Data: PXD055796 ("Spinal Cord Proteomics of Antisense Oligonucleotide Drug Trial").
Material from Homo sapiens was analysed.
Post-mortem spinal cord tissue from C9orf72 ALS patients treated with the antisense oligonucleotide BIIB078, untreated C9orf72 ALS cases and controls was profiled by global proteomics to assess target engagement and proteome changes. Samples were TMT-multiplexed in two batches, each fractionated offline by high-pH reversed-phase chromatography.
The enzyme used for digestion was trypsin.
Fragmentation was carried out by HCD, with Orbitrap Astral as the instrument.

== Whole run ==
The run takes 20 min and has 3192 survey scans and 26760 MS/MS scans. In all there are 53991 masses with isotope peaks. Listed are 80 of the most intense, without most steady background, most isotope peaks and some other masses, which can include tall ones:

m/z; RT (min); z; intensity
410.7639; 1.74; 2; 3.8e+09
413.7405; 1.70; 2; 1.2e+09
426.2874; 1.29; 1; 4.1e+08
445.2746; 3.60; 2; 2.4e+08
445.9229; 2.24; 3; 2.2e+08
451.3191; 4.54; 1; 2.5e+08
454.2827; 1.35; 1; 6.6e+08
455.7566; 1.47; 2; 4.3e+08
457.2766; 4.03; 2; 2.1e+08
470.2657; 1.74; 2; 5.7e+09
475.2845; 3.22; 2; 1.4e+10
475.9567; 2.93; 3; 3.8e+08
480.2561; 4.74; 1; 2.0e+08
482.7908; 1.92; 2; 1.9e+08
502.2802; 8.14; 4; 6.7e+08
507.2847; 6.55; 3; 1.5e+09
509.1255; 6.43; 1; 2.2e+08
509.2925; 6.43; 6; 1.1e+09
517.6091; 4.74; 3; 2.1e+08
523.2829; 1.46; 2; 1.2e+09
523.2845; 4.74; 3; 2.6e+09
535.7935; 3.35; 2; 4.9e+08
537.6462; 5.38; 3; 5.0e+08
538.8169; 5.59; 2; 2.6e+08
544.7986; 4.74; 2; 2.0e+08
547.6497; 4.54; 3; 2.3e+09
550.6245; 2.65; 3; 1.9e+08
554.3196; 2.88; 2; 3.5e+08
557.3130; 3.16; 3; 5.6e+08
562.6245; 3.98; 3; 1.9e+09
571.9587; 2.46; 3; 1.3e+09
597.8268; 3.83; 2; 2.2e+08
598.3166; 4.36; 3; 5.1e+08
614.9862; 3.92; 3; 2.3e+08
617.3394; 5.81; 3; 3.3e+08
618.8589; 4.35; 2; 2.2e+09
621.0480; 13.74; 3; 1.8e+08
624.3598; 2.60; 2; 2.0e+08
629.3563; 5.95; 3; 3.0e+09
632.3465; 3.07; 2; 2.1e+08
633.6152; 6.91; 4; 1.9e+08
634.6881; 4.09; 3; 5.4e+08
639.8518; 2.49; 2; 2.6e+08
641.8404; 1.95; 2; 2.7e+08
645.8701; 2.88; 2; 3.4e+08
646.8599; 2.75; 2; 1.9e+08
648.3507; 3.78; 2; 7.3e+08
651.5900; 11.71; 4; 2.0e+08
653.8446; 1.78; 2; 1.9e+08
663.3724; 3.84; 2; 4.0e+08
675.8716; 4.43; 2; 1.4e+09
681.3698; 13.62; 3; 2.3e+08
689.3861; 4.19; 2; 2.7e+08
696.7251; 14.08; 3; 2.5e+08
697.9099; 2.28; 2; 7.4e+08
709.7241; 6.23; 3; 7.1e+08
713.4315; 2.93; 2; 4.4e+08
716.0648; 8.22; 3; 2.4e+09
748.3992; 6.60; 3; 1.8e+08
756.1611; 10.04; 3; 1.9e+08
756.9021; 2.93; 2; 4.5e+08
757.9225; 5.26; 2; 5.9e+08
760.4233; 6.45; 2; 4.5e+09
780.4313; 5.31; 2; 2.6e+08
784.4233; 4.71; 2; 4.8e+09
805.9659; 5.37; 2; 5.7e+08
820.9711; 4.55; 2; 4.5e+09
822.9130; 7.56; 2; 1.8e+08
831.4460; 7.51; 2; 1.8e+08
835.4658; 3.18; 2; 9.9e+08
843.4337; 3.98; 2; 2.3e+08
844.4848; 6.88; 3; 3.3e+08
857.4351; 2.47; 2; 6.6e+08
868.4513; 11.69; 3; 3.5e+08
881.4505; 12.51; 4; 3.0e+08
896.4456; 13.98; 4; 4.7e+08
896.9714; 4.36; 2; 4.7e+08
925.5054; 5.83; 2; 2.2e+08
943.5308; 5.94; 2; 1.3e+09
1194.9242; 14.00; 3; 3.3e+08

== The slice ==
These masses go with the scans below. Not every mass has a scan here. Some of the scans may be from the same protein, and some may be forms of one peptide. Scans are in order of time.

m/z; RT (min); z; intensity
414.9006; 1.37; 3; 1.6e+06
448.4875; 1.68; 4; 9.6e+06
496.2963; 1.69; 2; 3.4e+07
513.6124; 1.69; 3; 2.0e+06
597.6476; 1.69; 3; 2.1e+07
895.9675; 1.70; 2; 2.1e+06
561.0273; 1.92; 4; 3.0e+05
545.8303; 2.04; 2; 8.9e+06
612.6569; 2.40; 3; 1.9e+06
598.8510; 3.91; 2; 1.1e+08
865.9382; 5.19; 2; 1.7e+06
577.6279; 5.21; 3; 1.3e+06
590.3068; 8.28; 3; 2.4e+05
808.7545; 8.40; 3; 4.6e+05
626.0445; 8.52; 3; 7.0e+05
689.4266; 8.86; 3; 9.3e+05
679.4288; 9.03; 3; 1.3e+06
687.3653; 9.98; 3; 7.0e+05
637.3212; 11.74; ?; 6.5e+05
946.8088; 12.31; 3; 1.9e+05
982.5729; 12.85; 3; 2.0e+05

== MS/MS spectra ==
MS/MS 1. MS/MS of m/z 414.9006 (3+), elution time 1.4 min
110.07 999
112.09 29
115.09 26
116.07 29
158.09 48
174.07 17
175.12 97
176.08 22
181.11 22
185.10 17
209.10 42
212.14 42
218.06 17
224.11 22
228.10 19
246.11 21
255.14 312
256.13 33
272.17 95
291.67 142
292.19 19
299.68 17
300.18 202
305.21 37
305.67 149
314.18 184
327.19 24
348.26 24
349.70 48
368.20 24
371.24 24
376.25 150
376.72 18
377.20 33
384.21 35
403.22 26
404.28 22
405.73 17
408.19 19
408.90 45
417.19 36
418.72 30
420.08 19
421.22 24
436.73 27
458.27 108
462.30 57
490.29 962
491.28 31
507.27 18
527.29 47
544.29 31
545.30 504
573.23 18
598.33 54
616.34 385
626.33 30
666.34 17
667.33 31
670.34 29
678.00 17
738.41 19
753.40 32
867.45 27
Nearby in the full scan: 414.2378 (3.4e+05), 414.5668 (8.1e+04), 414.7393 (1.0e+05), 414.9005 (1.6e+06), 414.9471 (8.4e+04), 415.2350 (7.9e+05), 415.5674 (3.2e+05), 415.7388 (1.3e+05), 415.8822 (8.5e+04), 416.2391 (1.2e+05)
Ranking:
* [TMTpro]-ANHASSVPR | high
Source protein: Platelet endothelial cell adhesion molecule (PECAM1, P16284)
Fragment annotation:
110.07,imm H
112.09,imm R-NH3
158.09,y1-NH3
175.12,y1
181.11,internal-HA-CO
209.10,internal-HA
228.10,internal-ASS-H2O
246.11,internal-ASS
255.14,y2-NH3
272.17,y2
305.21,cleaved tag
305.67,b3-NH3^2+
314.18,b3^2+
348.26,a1
349.70,b4^2+
368.20,y7-H2O^2+
371.24,y3
376.25,b1
377.20,y7^2+
384.21,b5-H2O^2+
408.90,precursor-H2O^3+
436.73,b6^2+
458.27,y4
462.30,a2
490.29,b2
527.29,y5-H2O
545.30,y5
598.33,y6-H2O
616.34,y6
753.40,y7
867.45,y8

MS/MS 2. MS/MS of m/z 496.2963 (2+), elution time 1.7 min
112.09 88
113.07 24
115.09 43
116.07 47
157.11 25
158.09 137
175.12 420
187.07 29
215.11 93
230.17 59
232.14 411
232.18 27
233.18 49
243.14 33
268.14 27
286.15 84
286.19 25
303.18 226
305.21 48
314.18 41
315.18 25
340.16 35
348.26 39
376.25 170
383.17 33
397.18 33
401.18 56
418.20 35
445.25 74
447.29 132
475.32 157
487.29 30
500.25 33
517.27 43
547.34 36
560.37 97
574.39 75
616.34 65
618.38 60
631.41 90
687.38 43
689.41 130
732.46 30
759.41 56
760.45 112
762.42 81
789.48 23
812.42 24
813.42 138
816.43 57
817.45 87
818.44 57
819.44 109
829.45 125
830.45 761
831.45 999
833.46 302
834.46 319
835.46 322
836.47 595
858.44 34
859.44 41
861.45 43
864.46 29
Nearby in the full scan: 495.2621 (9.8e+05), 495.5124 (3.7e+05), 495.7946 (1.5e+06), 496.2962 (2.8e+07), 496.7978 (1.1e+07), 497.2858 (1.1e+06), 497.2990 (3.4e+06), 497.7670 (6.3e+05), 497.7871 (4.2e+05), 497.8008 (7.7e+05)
Ranking:
* [TMTpro]-AVVGEGR | high
Source protein: WD repeat-containing protein 1 (WDR1, O75083)
Fragment annotation:
112.09,imm R-NH3
157.11,y1-H2O
158.09,y1-NH3
175.12,y1
215.11,y2-NH3
232.14,y2
305.21,cleaved tag
348.26,a1
376.25,b1
401.18,y4-NH3
418.20,y4
475.32,b2
487.29,precursor-H2O^2+
500.25,y5-NH3
517.27,y5
574.39,b3
616.34,y6
631.41,b4
732.46,a5
760.45,b5

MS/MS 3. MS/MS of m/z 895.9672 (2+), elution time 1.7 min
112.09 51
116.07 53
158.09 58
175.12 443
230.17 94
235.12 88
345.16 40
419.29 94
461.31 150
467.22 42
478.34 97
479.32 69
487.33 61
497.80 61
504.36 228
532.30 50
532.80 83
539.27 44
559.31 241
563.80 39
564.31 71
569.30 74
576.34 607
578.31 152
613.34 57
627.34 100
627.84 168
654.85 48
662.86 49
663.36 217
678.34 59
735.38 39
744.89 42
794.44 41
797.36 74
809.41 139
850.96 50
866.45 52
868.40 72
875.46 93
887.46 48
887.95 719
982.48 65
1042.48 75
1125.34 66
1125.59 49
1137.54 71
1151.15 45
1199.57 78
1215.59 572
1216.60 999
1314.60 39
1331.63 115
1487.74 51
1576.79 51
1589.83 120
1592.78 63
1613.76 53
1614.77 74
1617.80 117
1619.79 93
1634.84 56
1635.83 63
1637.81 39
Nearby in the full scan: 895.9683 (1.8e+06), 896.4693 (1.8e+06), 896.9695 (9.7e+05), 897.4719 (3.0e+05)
Ranking:
* [TMTpro]-RDPHLAC[Carbamidomethyl]VAYER | high
Source protein: Clathrin heavy chain 1 (CLTC, Q00610) (or a close relative)
Fragment annotation:
112.09,imm R-NH3
158.09,y1-NH3
175.12,y1
345.16,internal-LAC[Carbamidomethyl]
461.31,b1
467.22,y3
497.80,b6^2+
559.31,b2-NH3
576.34,b2
627.34,b8^2+
662.86,b9^2+
678.34,internal-PHLAC[Carbamidomethyl]V
735.38,b10-H2O^2+
797.36,y6
868.40,y7
887.46,precursor-NH3^2+
1215.59,y10

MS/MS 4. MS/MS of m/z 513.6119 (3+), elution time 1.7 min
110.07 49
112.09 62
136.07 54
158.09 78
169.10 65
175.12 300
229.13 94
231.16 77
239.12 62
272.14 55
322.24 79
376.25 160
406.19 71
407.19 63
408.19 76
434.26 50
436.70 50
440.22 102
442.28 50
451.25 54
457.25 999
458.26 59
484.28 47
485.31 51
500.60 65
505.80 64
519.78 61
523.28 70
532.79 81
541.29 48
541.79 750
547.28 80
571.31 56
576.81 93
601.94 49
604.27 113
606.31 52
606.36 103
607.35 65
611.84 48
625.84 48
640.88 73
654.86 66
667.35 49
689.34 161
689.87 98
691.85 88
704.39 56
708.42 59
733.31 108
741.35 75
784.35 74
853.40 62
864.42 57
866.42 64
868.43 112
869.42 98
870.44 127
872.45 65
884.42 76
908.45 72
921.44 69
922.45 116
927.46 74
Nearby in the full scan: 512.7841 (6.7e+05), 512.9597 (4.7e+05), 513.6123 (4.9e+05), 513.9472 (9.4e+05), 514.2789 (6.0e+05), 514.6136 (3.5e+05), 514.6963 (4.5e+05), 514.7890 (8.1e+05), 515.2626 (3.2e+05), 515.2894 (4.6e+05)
Ranking:
* [TMTpro]-RYIETDPANR | high
Source protein: Gelsolin (GSN, P06396)
Fragment annotation:
112.09,imm R-NH3
136.07,imm Y
158.09,y1-NH3
169.10,internal-PA
175.12,y1
229.13,y4^2+
231.16,b1^2+
272.14,y2-NH3
440.22,y4-NH3
457.25,y4
484.28,b5^2+
532.79,b6-H2O^2+
541.79,b6^2+
606.36,b2-H2O
607.35,b2-NH3
625.84,b8^2+
784.35,y7-H2O

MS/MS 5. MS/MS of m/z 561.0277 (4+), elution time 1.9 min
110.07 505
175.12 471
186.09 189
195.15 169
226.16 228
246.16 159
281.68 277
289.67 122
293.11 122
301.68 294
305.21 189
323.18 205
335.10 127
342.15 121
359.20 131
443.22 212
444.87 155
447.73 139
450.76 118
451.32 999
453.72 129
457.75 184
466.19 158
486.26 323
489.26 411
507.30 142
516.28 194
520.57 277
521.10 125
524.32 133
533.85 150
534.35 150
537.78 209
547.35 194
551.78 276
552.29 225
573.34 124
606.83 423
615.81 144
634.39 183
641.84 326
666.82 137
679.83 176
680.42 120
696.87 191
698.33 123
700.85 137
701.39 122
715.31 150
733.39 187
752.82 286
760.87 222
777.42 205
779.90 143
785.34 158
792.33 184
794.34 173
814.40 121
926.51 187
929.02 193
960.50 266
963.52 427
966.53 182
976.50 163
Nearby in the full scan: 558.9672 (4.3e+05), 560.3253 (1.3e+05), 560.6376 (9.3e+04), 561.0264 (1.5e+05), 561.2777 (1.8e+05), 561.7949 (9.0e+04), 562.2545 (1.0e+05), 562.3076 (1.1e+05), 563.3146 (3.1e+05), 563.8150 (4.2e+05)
Ranking:
* [TMTpro]-AMAAQHGMDDDGTGQK[TMTpro] | very low
Source protein: Gelsolin (GSN, P06396), if the peptide is right
Fragment annotation:
110.07,imm H
226.16,y1^2+
281.68,y2-NH3^2+
305.21,cleaved tag
451.32,y1
486.26,b7^2+
507.30,b2
551.78,b8^2+
715.31,b11-H2O^2+
752.82,b12^2+
777.42,b5
794.34,b13-H2O^2+

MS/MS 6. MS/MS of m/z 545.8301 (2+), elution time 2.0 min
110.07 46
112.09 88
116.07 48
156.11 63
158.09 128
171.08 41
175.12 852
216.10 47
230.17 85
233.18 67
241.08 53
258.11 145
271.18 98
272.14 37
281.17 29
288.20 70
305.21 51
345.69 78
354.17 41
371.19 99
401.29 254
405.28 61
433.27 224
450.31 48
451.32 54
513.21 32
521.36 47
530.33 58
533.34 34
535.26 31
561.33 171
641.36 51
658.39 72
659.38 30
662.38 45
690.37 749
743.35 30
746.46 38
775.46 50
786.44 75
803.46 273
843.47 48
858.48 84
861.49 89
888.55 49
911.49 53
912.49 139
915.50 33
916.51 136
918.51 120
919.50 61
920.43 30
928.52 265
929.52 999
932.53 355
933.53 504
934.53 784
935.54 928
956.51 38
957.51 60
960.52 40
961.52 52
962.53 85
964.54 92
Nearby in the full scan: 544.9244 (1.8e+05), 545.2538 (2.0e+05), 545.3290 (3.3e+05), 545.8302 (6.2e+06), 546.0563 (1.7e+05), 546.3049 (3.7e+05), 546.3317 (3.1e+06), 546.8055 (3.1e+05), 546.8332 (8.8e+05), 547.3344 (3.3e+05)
Ranking:
* [TMTpro]-GAQELLR | fairly high
* [TMTpro]-GAQELIR | very low
The I/L forms fit the peaks equally well.
Source protein: Gelsolin (GSN, P06396) (or a close relative)
Fragment annotation (first sequence):
112.09,imm R-NH3
158.09,y1-NH3
175.12,y1
271.18,y2-NH3
288.20,y2
305.21,cleaved tag
371.19,internal-QEL
401.29,y3
405.28,a2
433.27,b2
530.33,y4
533.34,a3
561.33,b3
641.36,y5-NH3
658.39,y5
662.38,a4
690.37,b4
775.46,a5
803.46,b5

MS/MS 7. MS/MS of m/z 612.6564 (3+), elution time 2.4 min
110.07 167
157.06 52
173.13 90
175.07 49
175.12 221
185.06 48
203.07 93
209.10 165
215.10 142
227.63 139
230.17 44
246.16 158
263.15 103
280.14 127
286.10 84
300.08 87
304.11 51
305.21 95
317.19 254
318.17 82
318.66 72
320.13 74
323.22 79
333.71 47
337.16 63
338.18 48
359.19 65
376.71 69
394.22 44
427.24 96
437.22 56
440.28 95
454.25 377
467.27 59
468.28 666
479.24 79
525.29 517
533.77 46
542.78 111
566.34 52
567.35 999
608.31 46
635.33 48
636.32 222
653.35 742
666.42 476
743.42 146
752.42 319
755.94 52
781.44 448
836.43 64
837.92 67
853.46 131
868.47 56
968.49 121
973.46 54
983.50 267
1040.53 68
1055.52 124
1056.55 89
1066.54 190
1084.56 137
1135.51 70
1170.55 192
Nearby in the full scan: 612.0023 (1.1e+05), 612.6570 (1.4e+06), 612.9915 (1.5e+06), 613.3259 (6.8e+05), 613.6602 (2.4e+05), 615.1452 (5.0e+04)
Ranking:
* [TMTpro]-YVVDSDTVQAHAAR | high
Source protein: Synaptopodin-2 (SYNPO2, Q9UMS6)
Fragment annotation:
110.07,imm H
175.07,internal-DS-CO
175.12,y1
185.06,internal-DS-H2O
203.07,internal-DS
209.10,internal-AH
215.10,internal-VD
227.63,y4^2+
246.16,y2
263.15,y5^2+
280.14,internal-AHA
286.10,internal-SDT-H2O
304.11,internal-SDT
305.21,cleaved tag
317.19,y3
318.66,y6-NH3^2+
337.16,internal-QAH
376.71,y7^2+
427.24,y8^2+
437.22,y4-NH3
440.28,a1
454.25,y4
468.28,b1
525.29,y5
567.35,b2
636.32,y6-NH3
653.35,y6
666.42,b3
752.42,y7
781.44,b4
836.43,y8-NH3
853.46,y8
868.47,b5
968.49,y9
983.50,b6
1055.52,y10
1056.55,a7
1066.54,b7-H2O
1084.56,b7
1170.55,y11

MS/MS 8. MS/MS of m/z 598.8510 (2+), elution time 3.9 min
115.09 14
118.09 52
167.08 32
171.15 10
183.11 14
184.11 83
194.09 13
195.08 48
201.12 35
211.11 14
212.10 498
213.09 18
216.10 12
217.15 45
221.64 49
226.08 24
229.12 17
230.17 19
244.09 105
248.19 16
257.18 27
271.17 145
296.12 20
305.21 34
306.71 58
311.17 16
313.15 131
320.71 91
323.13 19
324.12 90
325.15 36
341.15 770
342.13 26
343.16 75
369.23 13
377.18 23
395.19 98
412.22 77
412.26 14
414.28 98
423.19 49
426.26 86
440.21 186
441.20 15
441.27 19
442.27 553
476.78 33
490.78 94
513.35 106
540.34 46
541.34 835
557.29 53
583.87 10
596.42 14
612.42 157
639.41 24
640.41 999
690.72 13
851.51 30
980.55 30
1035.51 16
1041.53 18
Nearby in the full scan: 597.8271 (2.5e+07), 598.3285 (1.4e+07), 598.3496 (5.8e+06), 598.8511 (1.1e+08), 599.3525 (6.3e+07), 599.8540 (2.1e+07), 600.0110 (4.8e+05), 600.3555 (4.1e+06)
Ranking:
* [TMTpro]-HVVPNEVV | high
Source protein: Gelsolin (GSN, P06396)
Fragment annotation:
118.09,y1
184.11,internal-PN-CO
201.12,internal-EV-CO
211.11,internal-EV-H2O
212.10,internal-PN
216.10,internal-NE-CO
217.15,y2
226.08,internal-NE-H2O
229.12,internal-EV
244.09,internal-NE
305.21,cleaved tag
311.17,internal-VPN
323.13,internal-PNE-H2O
325.15,internal-NEV-H2O
341.15,internal-PNE
343.16,internal-NEV
369.23,b4^2+
414.28,a1
426.26,b5^2+
440.21,internal-VPNE
442.27,b1
490.78,b6^2+
513.35,a2
541.34,b2
557.29,y5
612.42,a3
640.41,b3
851.51,b5
980.55,b6

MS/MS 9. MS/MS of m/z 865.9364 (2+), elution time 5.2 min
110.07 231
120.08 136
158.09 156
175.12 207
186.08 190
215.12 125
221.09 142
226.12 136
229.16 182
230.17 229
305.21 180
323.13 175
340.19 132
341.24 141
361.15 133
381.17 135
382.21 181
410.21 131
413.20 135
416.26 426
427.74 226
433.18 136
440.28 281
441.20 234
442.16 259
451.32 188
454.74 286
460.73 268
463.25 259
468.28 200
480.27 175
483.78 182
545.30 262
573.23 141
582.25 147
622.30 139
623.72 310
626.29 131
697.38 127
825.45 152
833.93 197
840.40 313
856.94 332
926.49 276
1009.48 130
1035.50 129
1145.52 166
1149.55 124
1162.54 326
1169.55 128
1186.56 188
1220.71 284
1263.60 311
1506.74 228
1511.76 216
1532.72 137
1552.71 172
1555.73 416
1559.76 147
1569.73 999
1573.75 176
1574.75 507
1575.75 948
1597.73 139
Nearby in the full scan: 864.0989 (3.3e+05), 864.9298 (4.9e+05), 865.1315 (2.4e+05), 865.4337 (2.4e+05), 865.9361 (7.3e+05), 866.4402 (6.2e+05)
Ranking:
* [TMTpro]-YTQQTMEEALGR | high
Source protein: von Willebrand factor A domain-containing protein 5A (VWA5A, O00534)
Fragment annotation:
158.09,y1-NH3
175.12,y1
215.12,y2-NH3
305.21,cleaved tag
361.15,internal-QTM
416.26,y4
440.28,a1
468.28,b1
545.30,y5
697.38,b3
825.45,b4
856.94,precursor-H2O^2+
926.49,b5
1145.52,y10-NH3
1162.54,y10
1169.55,b7-NH3
1186.56,b7
1263.60,y11

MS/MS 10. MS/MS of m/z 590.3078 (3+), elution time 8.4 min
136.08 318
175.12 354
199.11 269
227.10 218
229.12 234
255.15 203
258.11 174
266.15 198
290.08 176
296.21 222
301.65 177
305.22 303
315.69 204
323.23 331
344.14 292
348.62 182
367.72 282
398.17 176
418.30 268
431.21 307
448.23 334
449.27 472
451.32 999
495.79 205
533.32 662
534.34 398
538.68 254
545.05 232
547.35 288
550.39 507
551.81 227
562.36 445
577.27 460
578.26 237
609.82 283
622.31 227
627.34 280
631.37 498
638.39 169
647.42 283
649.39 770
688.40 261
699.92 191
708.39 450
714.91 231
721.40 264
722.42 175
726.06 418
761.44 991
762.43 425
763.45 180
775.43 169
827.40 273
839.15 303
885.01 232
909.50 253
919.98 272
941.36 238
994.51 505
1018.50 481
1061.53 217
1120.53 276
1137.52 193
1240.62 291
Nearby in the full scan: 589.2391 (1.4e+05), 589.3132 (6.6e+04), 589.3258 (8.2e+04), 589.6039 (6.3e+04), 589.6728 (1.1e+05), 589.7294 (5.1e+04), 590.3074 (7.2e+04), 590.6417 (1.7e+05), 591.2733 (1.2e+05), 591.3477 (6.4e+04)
Ranking:
* [TMTpro]-GSLSVEDSLEC[Carbamidomethyl]LR | high
Source protein: Clathrin heavy chain 1 (CLTC, Q00610)
Fragment annotation:
175.12,y1
305.22,cleaved tag
344.14,internal-VED
431.21,y3-NH3
448.23,y3
449.27,b2
577.27,y4
631.37,b4-H2O
649.39,b4
1120.53,y9

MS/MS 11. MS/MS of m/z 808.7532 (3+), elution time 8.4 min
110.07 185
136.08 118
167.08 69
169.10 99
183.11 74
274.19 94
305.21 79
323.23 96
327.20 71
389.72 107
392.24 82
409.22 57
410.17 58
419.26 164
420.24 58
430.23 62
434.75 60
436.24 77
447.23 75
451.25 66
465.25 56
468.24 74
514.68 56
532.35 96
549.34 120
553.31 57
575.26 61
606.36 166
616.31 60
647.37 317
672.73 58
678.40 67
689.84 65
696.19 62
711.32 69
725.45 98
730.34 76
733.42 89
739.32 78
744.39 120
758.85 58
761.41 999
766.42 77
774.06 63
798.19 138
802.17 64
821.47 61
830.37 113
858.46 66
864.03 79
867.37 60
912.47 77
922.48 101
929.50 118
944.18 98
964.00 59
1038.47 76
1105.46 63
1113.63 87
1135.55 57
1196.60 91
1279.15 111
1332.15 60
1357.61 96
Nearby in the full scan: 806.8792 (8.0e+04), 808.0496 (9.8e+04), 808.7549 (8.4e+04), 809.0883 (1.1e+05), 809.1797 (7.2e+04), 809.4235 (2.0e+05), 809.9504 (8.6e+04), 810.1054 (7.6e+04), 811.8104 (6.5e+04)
Ranking:
* [TMTpro]-NIDNPALADIYTEHAHQVV | high
Source protein: WD repeat-containing protein 1 (WDR1, O75083)
Fragment annotation:
110.07,imm H
136.08,imm Y
305.21,cleaved tag
327.20,y3-H2O
419.26,b1
465.25,y4-NH3
468.24,internal-PALAD
532.35,b2
553.31,y5
647.37,b3
733.42,a4
744.39,b4-NH3
761.41,b4
858.46,b5
912.47,b6-NH3
929.50,b6
1113.63,b8
1196.60,y10

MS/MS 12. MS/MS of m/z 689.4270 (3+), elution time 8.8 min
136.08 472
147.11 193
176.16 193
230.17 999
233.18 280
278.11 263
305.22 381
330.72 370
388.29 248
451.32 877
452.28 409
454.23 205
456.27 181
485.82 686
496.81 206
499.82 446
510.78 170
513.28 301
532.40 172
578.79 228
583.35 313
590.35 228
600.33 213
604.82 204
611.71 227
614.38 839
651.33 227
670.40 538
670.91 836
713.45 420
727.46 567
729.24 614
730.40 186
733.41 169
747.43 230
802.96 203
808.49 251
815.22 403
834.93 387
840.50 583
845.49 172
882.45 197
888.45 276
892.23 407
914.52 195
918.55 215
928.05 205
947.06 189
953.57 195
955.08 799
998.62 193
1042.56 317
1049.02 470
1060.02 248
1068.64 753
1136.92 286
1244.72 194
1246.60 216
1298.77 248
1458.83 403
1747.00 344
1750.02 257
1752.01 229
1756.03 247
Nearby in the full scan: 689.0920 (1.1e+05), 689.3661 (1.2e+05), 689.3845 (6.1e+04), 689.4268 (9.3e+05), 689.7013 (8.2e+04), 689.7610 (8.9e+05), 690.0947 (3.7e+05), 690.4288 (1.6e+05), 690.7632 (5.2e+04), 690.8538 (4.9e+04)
Ranking:
* [TMTpro]-FGGK[TMTpro]PMIIYK[TMTpro] | high
Source protein: Gelsolin (GSN, P06396)
Fragment annotation:
136.08,imm Y
305.22,cleaved tag
451.32,y1
452.28,b1
499.82,b4^2+
614.38,y2
670.40,b7^2+
670.91,b7^2+ isotope
727.46,y3
808.49,b9^2+
998.62,b4
1068.64,y6

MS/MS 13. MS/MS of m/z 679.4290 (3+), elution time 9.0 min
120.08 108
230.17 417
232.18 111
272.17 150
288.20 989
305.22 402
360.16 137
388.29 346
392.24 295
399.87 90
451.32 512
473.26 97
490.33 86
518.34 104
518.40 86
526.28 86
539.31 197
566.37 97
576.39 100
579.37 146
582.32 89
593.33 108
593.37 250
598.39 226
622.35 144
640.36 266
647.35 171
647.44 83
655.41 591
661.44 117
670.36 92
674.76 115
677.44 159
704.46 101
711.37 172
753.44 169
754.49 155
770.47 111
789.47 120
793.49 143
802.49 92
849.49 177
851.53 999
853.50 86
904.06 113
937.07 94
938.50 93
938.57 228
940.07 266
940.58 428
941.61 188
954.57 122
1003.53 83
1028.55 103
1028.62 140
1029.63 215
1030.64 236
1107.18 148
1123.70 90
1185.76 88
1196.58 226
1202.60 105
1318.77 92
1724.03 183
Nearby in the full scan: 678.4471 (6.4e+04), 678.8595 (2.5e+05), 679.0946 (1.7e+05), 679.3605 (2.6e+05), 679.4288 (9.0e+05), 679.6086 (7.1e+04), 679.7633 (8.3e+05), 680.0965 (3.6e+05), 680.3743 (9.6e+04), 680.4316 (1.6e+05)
Ranking:
* [TMTpro]-SFTIK[TMTpro]PVGFK[TMTpro] | high
Source protein: Integrin beta-3 (ITGB3, P05106)
Fragment annotation:
120.08,imm F
305.22,cleaved tag
392.24,b1
451.32,y1
539.31,b2
593.37,b5^2+
598.39,y2
622.35,b3-H2O
640.36,b3
647.44,internal-TIK[TMTpro]
655.41,y3
753.44,b4
754.49,y4
793.49,b9^2+
851.53,y5
1185.76,b5

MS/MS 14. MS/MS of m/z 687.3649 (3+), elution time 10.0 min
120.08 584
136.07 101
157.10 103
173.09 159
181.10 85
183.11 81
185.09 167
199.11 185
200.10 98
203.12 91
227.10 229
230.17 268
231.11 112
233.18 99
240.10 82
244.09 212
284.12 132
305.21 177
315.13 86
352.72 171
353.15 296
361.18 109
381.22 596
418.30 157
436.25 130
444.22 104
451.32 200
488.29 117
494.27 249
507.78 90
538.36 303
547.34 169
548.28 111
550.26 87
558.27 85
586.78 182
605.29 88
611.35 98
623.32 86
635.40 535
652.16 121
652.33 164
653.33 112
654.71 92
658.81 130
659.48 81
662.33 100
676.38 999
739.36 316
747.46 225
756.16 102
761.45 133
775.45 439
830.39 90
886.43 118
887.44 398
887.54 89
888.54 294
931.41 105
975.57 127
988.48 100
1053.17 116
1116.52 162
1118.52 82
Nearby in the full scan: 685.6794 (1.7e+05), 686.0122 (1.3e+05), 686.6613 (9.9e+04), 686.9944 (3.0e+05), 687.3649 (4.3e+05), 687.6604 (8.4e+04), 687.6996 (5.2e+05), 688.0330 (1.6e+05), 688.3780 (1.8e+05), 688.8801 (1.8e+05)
Ranking:
* [TMTpro]-IEEVLSPEGS[Phospho]PSK[TMTpro] | high
Source protein: Gamma-adducin (ADD3, Q9UEY8)
Fragment annotation:
157.10,internal-SP-CO
185.09,internal-SP
199.11,internal-PE-CO
227.10,internal-PE
284.12,internal-PEG
305.21,cleaved tag
352.72,y4-H3PO4^2+
381.22,y5-H3PO4^2+
418.30,b1
451.32,y1
494.27,y7-H3PO4^2+
538.36,y2
547.34,b2
586.78,y8^2+
635.40,y3
654.71,precursor-H3PO4^3+
676.38,b3
747.46,a4
761.45,y5-H3PO4
775.45,b4
888.54,b5
975.57,b6

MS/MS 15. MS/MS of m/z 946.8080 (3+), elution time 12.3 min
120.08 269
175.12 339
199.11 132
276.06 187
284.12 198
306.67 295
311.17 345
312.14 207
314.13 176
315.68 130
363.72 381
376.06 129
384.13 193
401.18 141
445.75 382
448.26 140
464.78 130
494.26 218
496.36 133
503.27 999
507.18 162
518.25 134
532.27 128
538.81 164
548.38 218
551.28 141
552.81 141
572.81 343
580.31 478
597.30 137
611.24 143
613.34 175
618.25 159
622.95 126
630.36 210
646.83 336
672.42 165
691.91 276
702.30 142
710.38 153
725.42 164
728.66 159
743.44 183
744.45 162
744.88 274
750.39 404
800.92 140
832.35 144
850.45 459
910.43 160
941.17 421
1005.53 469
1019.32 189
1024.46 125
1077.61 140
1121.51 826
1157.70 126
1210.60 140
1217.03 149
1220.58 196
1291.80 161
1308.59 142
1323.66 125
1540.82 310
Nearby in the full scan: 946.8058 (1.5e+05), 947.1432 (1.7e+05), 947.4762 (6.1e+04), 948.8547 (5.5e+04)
Ranking:
* [TMTpro]-HSTIFDVGENLTVPDEFTVEER | fairly high
Source protein: Mitochondrial adenyl nucleotide antiporter SLC25A25 (SLC25A25, Q6KCM7)
Fragment annotation:
120.08,imm F
175.12,y1
306.67,b3-H2O^2+
315.68,b3^2+
445.75,b5^2+
494.26,b6-H2O^2+
503.27,b6^2+
532.27,y4
552.81,b7^2+
630.36,b3
725.42,b4-H2O
743.44,b4
750.39,b11-H2O^2+
800.92,b12-H2O^2+
850.45,b13-H2O^2+
1005.53,b6
1024.46,y8
1121.51,y9
1220.58,y10
1323.66,b21-H2O^2+

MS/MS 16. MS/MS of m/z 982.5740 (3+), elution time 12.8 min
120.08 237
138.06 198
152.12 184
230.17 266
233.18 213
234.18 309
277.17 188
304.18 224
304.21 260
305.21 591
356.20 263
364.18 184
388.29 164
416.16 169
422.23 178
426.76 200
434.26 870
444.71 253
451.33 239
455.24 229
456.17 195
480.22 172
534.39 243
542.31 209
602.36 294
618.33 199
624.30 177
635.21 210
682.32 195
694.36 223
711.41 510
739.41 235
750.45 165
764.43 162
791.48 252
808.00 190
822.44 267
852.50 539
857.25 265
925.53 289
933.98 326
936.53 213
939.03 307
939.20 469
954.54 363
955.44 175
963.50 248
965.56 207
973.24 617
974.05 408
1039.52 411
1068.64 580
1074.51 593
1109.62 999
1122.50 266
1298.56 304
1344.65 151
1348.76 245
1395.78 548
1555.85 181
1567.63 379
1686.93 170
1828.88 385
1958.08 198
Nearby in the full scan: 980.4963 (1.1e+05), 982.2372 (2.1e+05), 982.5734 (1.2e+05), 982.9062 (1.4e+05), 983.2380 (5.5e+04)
Ranking:
* [TMTpro]-EPAHLMSLFGGK[TMTpro]PMIIYK[TMTpro] at M+1 | high
Source protein: Gelsolin (GSN, P06396)
Fragment annotation:
120.08,imm F
305.21,cleaved tag
426.76,b5^2+
434.26,b1
451.33,y1
602.36,b3
618.33,internal-PMIIY
694.36,b10^2+
711.41,a4
739.41,b4
808.00,y9^2+
852.50,b5
939.03,b12^2+
1068.64,y6
1109.62,b15^2+

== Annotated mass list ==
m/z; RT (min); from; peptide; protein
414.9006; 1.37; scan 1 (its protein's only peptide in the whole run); [TMTpro]-ANHASSVPR; PECAM1 (rests on one peptide)
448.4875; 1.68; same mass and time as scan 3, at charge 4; [TMTpro]-RDPHLAC[Carbamidomethyl]VAYER; CLTC (or a close relative)
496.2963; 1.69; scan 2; [TMTpro]-AVVGEGR; WDR1
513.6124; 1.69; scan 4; [TMTpro]-RYIETDPANR; GSN
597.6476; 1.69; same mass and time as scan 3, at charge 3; [TMTpro]-RDPHLAC[Carbamidomethyl]VAYER; CLTC (or a close relative)
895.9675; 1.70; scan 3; [TMTpro]-RDPHLAC[Carbamidomethyl]VAYER; CLTC (or a close relative)
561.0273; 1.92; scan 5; [TMTpro]-AMAAQHGMDDDGTGQK[TMTpro] (only a guess); GSN, if the peptide is right
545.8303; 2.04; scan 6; [TMTpro]-GAQELLR; GSN (or a close relative)
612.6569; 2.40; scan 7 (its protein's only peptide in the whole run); [TMTpro]-YVVDSDTVQAHAAR; SYNPO2 (rests on one peptide)
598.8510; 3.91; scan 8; [TMTpro]-HVVPNEVV; GSN
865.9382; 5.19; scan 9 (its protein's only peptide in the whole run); [TMTpro]-YTQQTMEEALGR; VWA5A (rests on one peptide)
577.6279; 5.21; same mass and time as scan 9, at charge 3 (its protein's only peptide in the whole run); [TMTpro]-YTQQTMEEALGR; VWA5A (rests on one peptide)
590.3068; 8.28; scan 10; [TMTpro]-GSLSVEDSLEC[Carbamidomethyl]LR; CLTC
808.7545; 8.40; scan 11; [TMTpro]-NIDNPALADIYTEHAHQVV; WDR1
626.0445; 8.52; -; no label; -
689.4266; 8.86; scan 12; [TMTpro]-FGGK[TMTpro]PMIIYK[TMTpro]; GSN
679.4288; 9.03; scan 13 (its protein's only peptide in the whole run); [TMTpro]-SFTIK[TMTpro]PVGFK[TMTpro]; ITGB3 (rests on one peptide)
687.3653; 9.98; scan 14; [TMTpro]-IEEVLSPEGS[Phospho]PSK[TMTpro]; ADD3
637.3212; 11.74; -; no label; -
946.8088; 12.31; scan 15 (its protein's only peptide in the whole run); [TMTpro]-HSTIFDVGENLTVPDEFTVEER; SLC25A25 (rests on one peptide)
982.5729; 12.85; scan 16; [TMTpro]-EPAHLMSLFGGK[TMTpro]PMIIYK[TMTpro] at M+1; GSN

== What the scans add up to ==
- Scans 2 and 11: 2 peptides of WD repeat-containing protein 1 (WDR1, O75083). These scans cover residues 44-62 and 118-124 of its 606 residues.
- Scans 3 and 10: 2 peptides of Clathrin heavy chain 1 (CLTC, Q00610). These scans cover residues 656-668 and 912-923 of its 1675 residues. 1 of the peptides could also come from a close relative.
- Scans 4, 6, 8, 12 and 16: 5 peptides of Gelsolin (GSN, P06396). These scans cover residues 178-185, 531-548, 617-623 and 729-738 of its 782 residues. 1 of the peptides could also come from a close relative. Scan 5 may belong here too.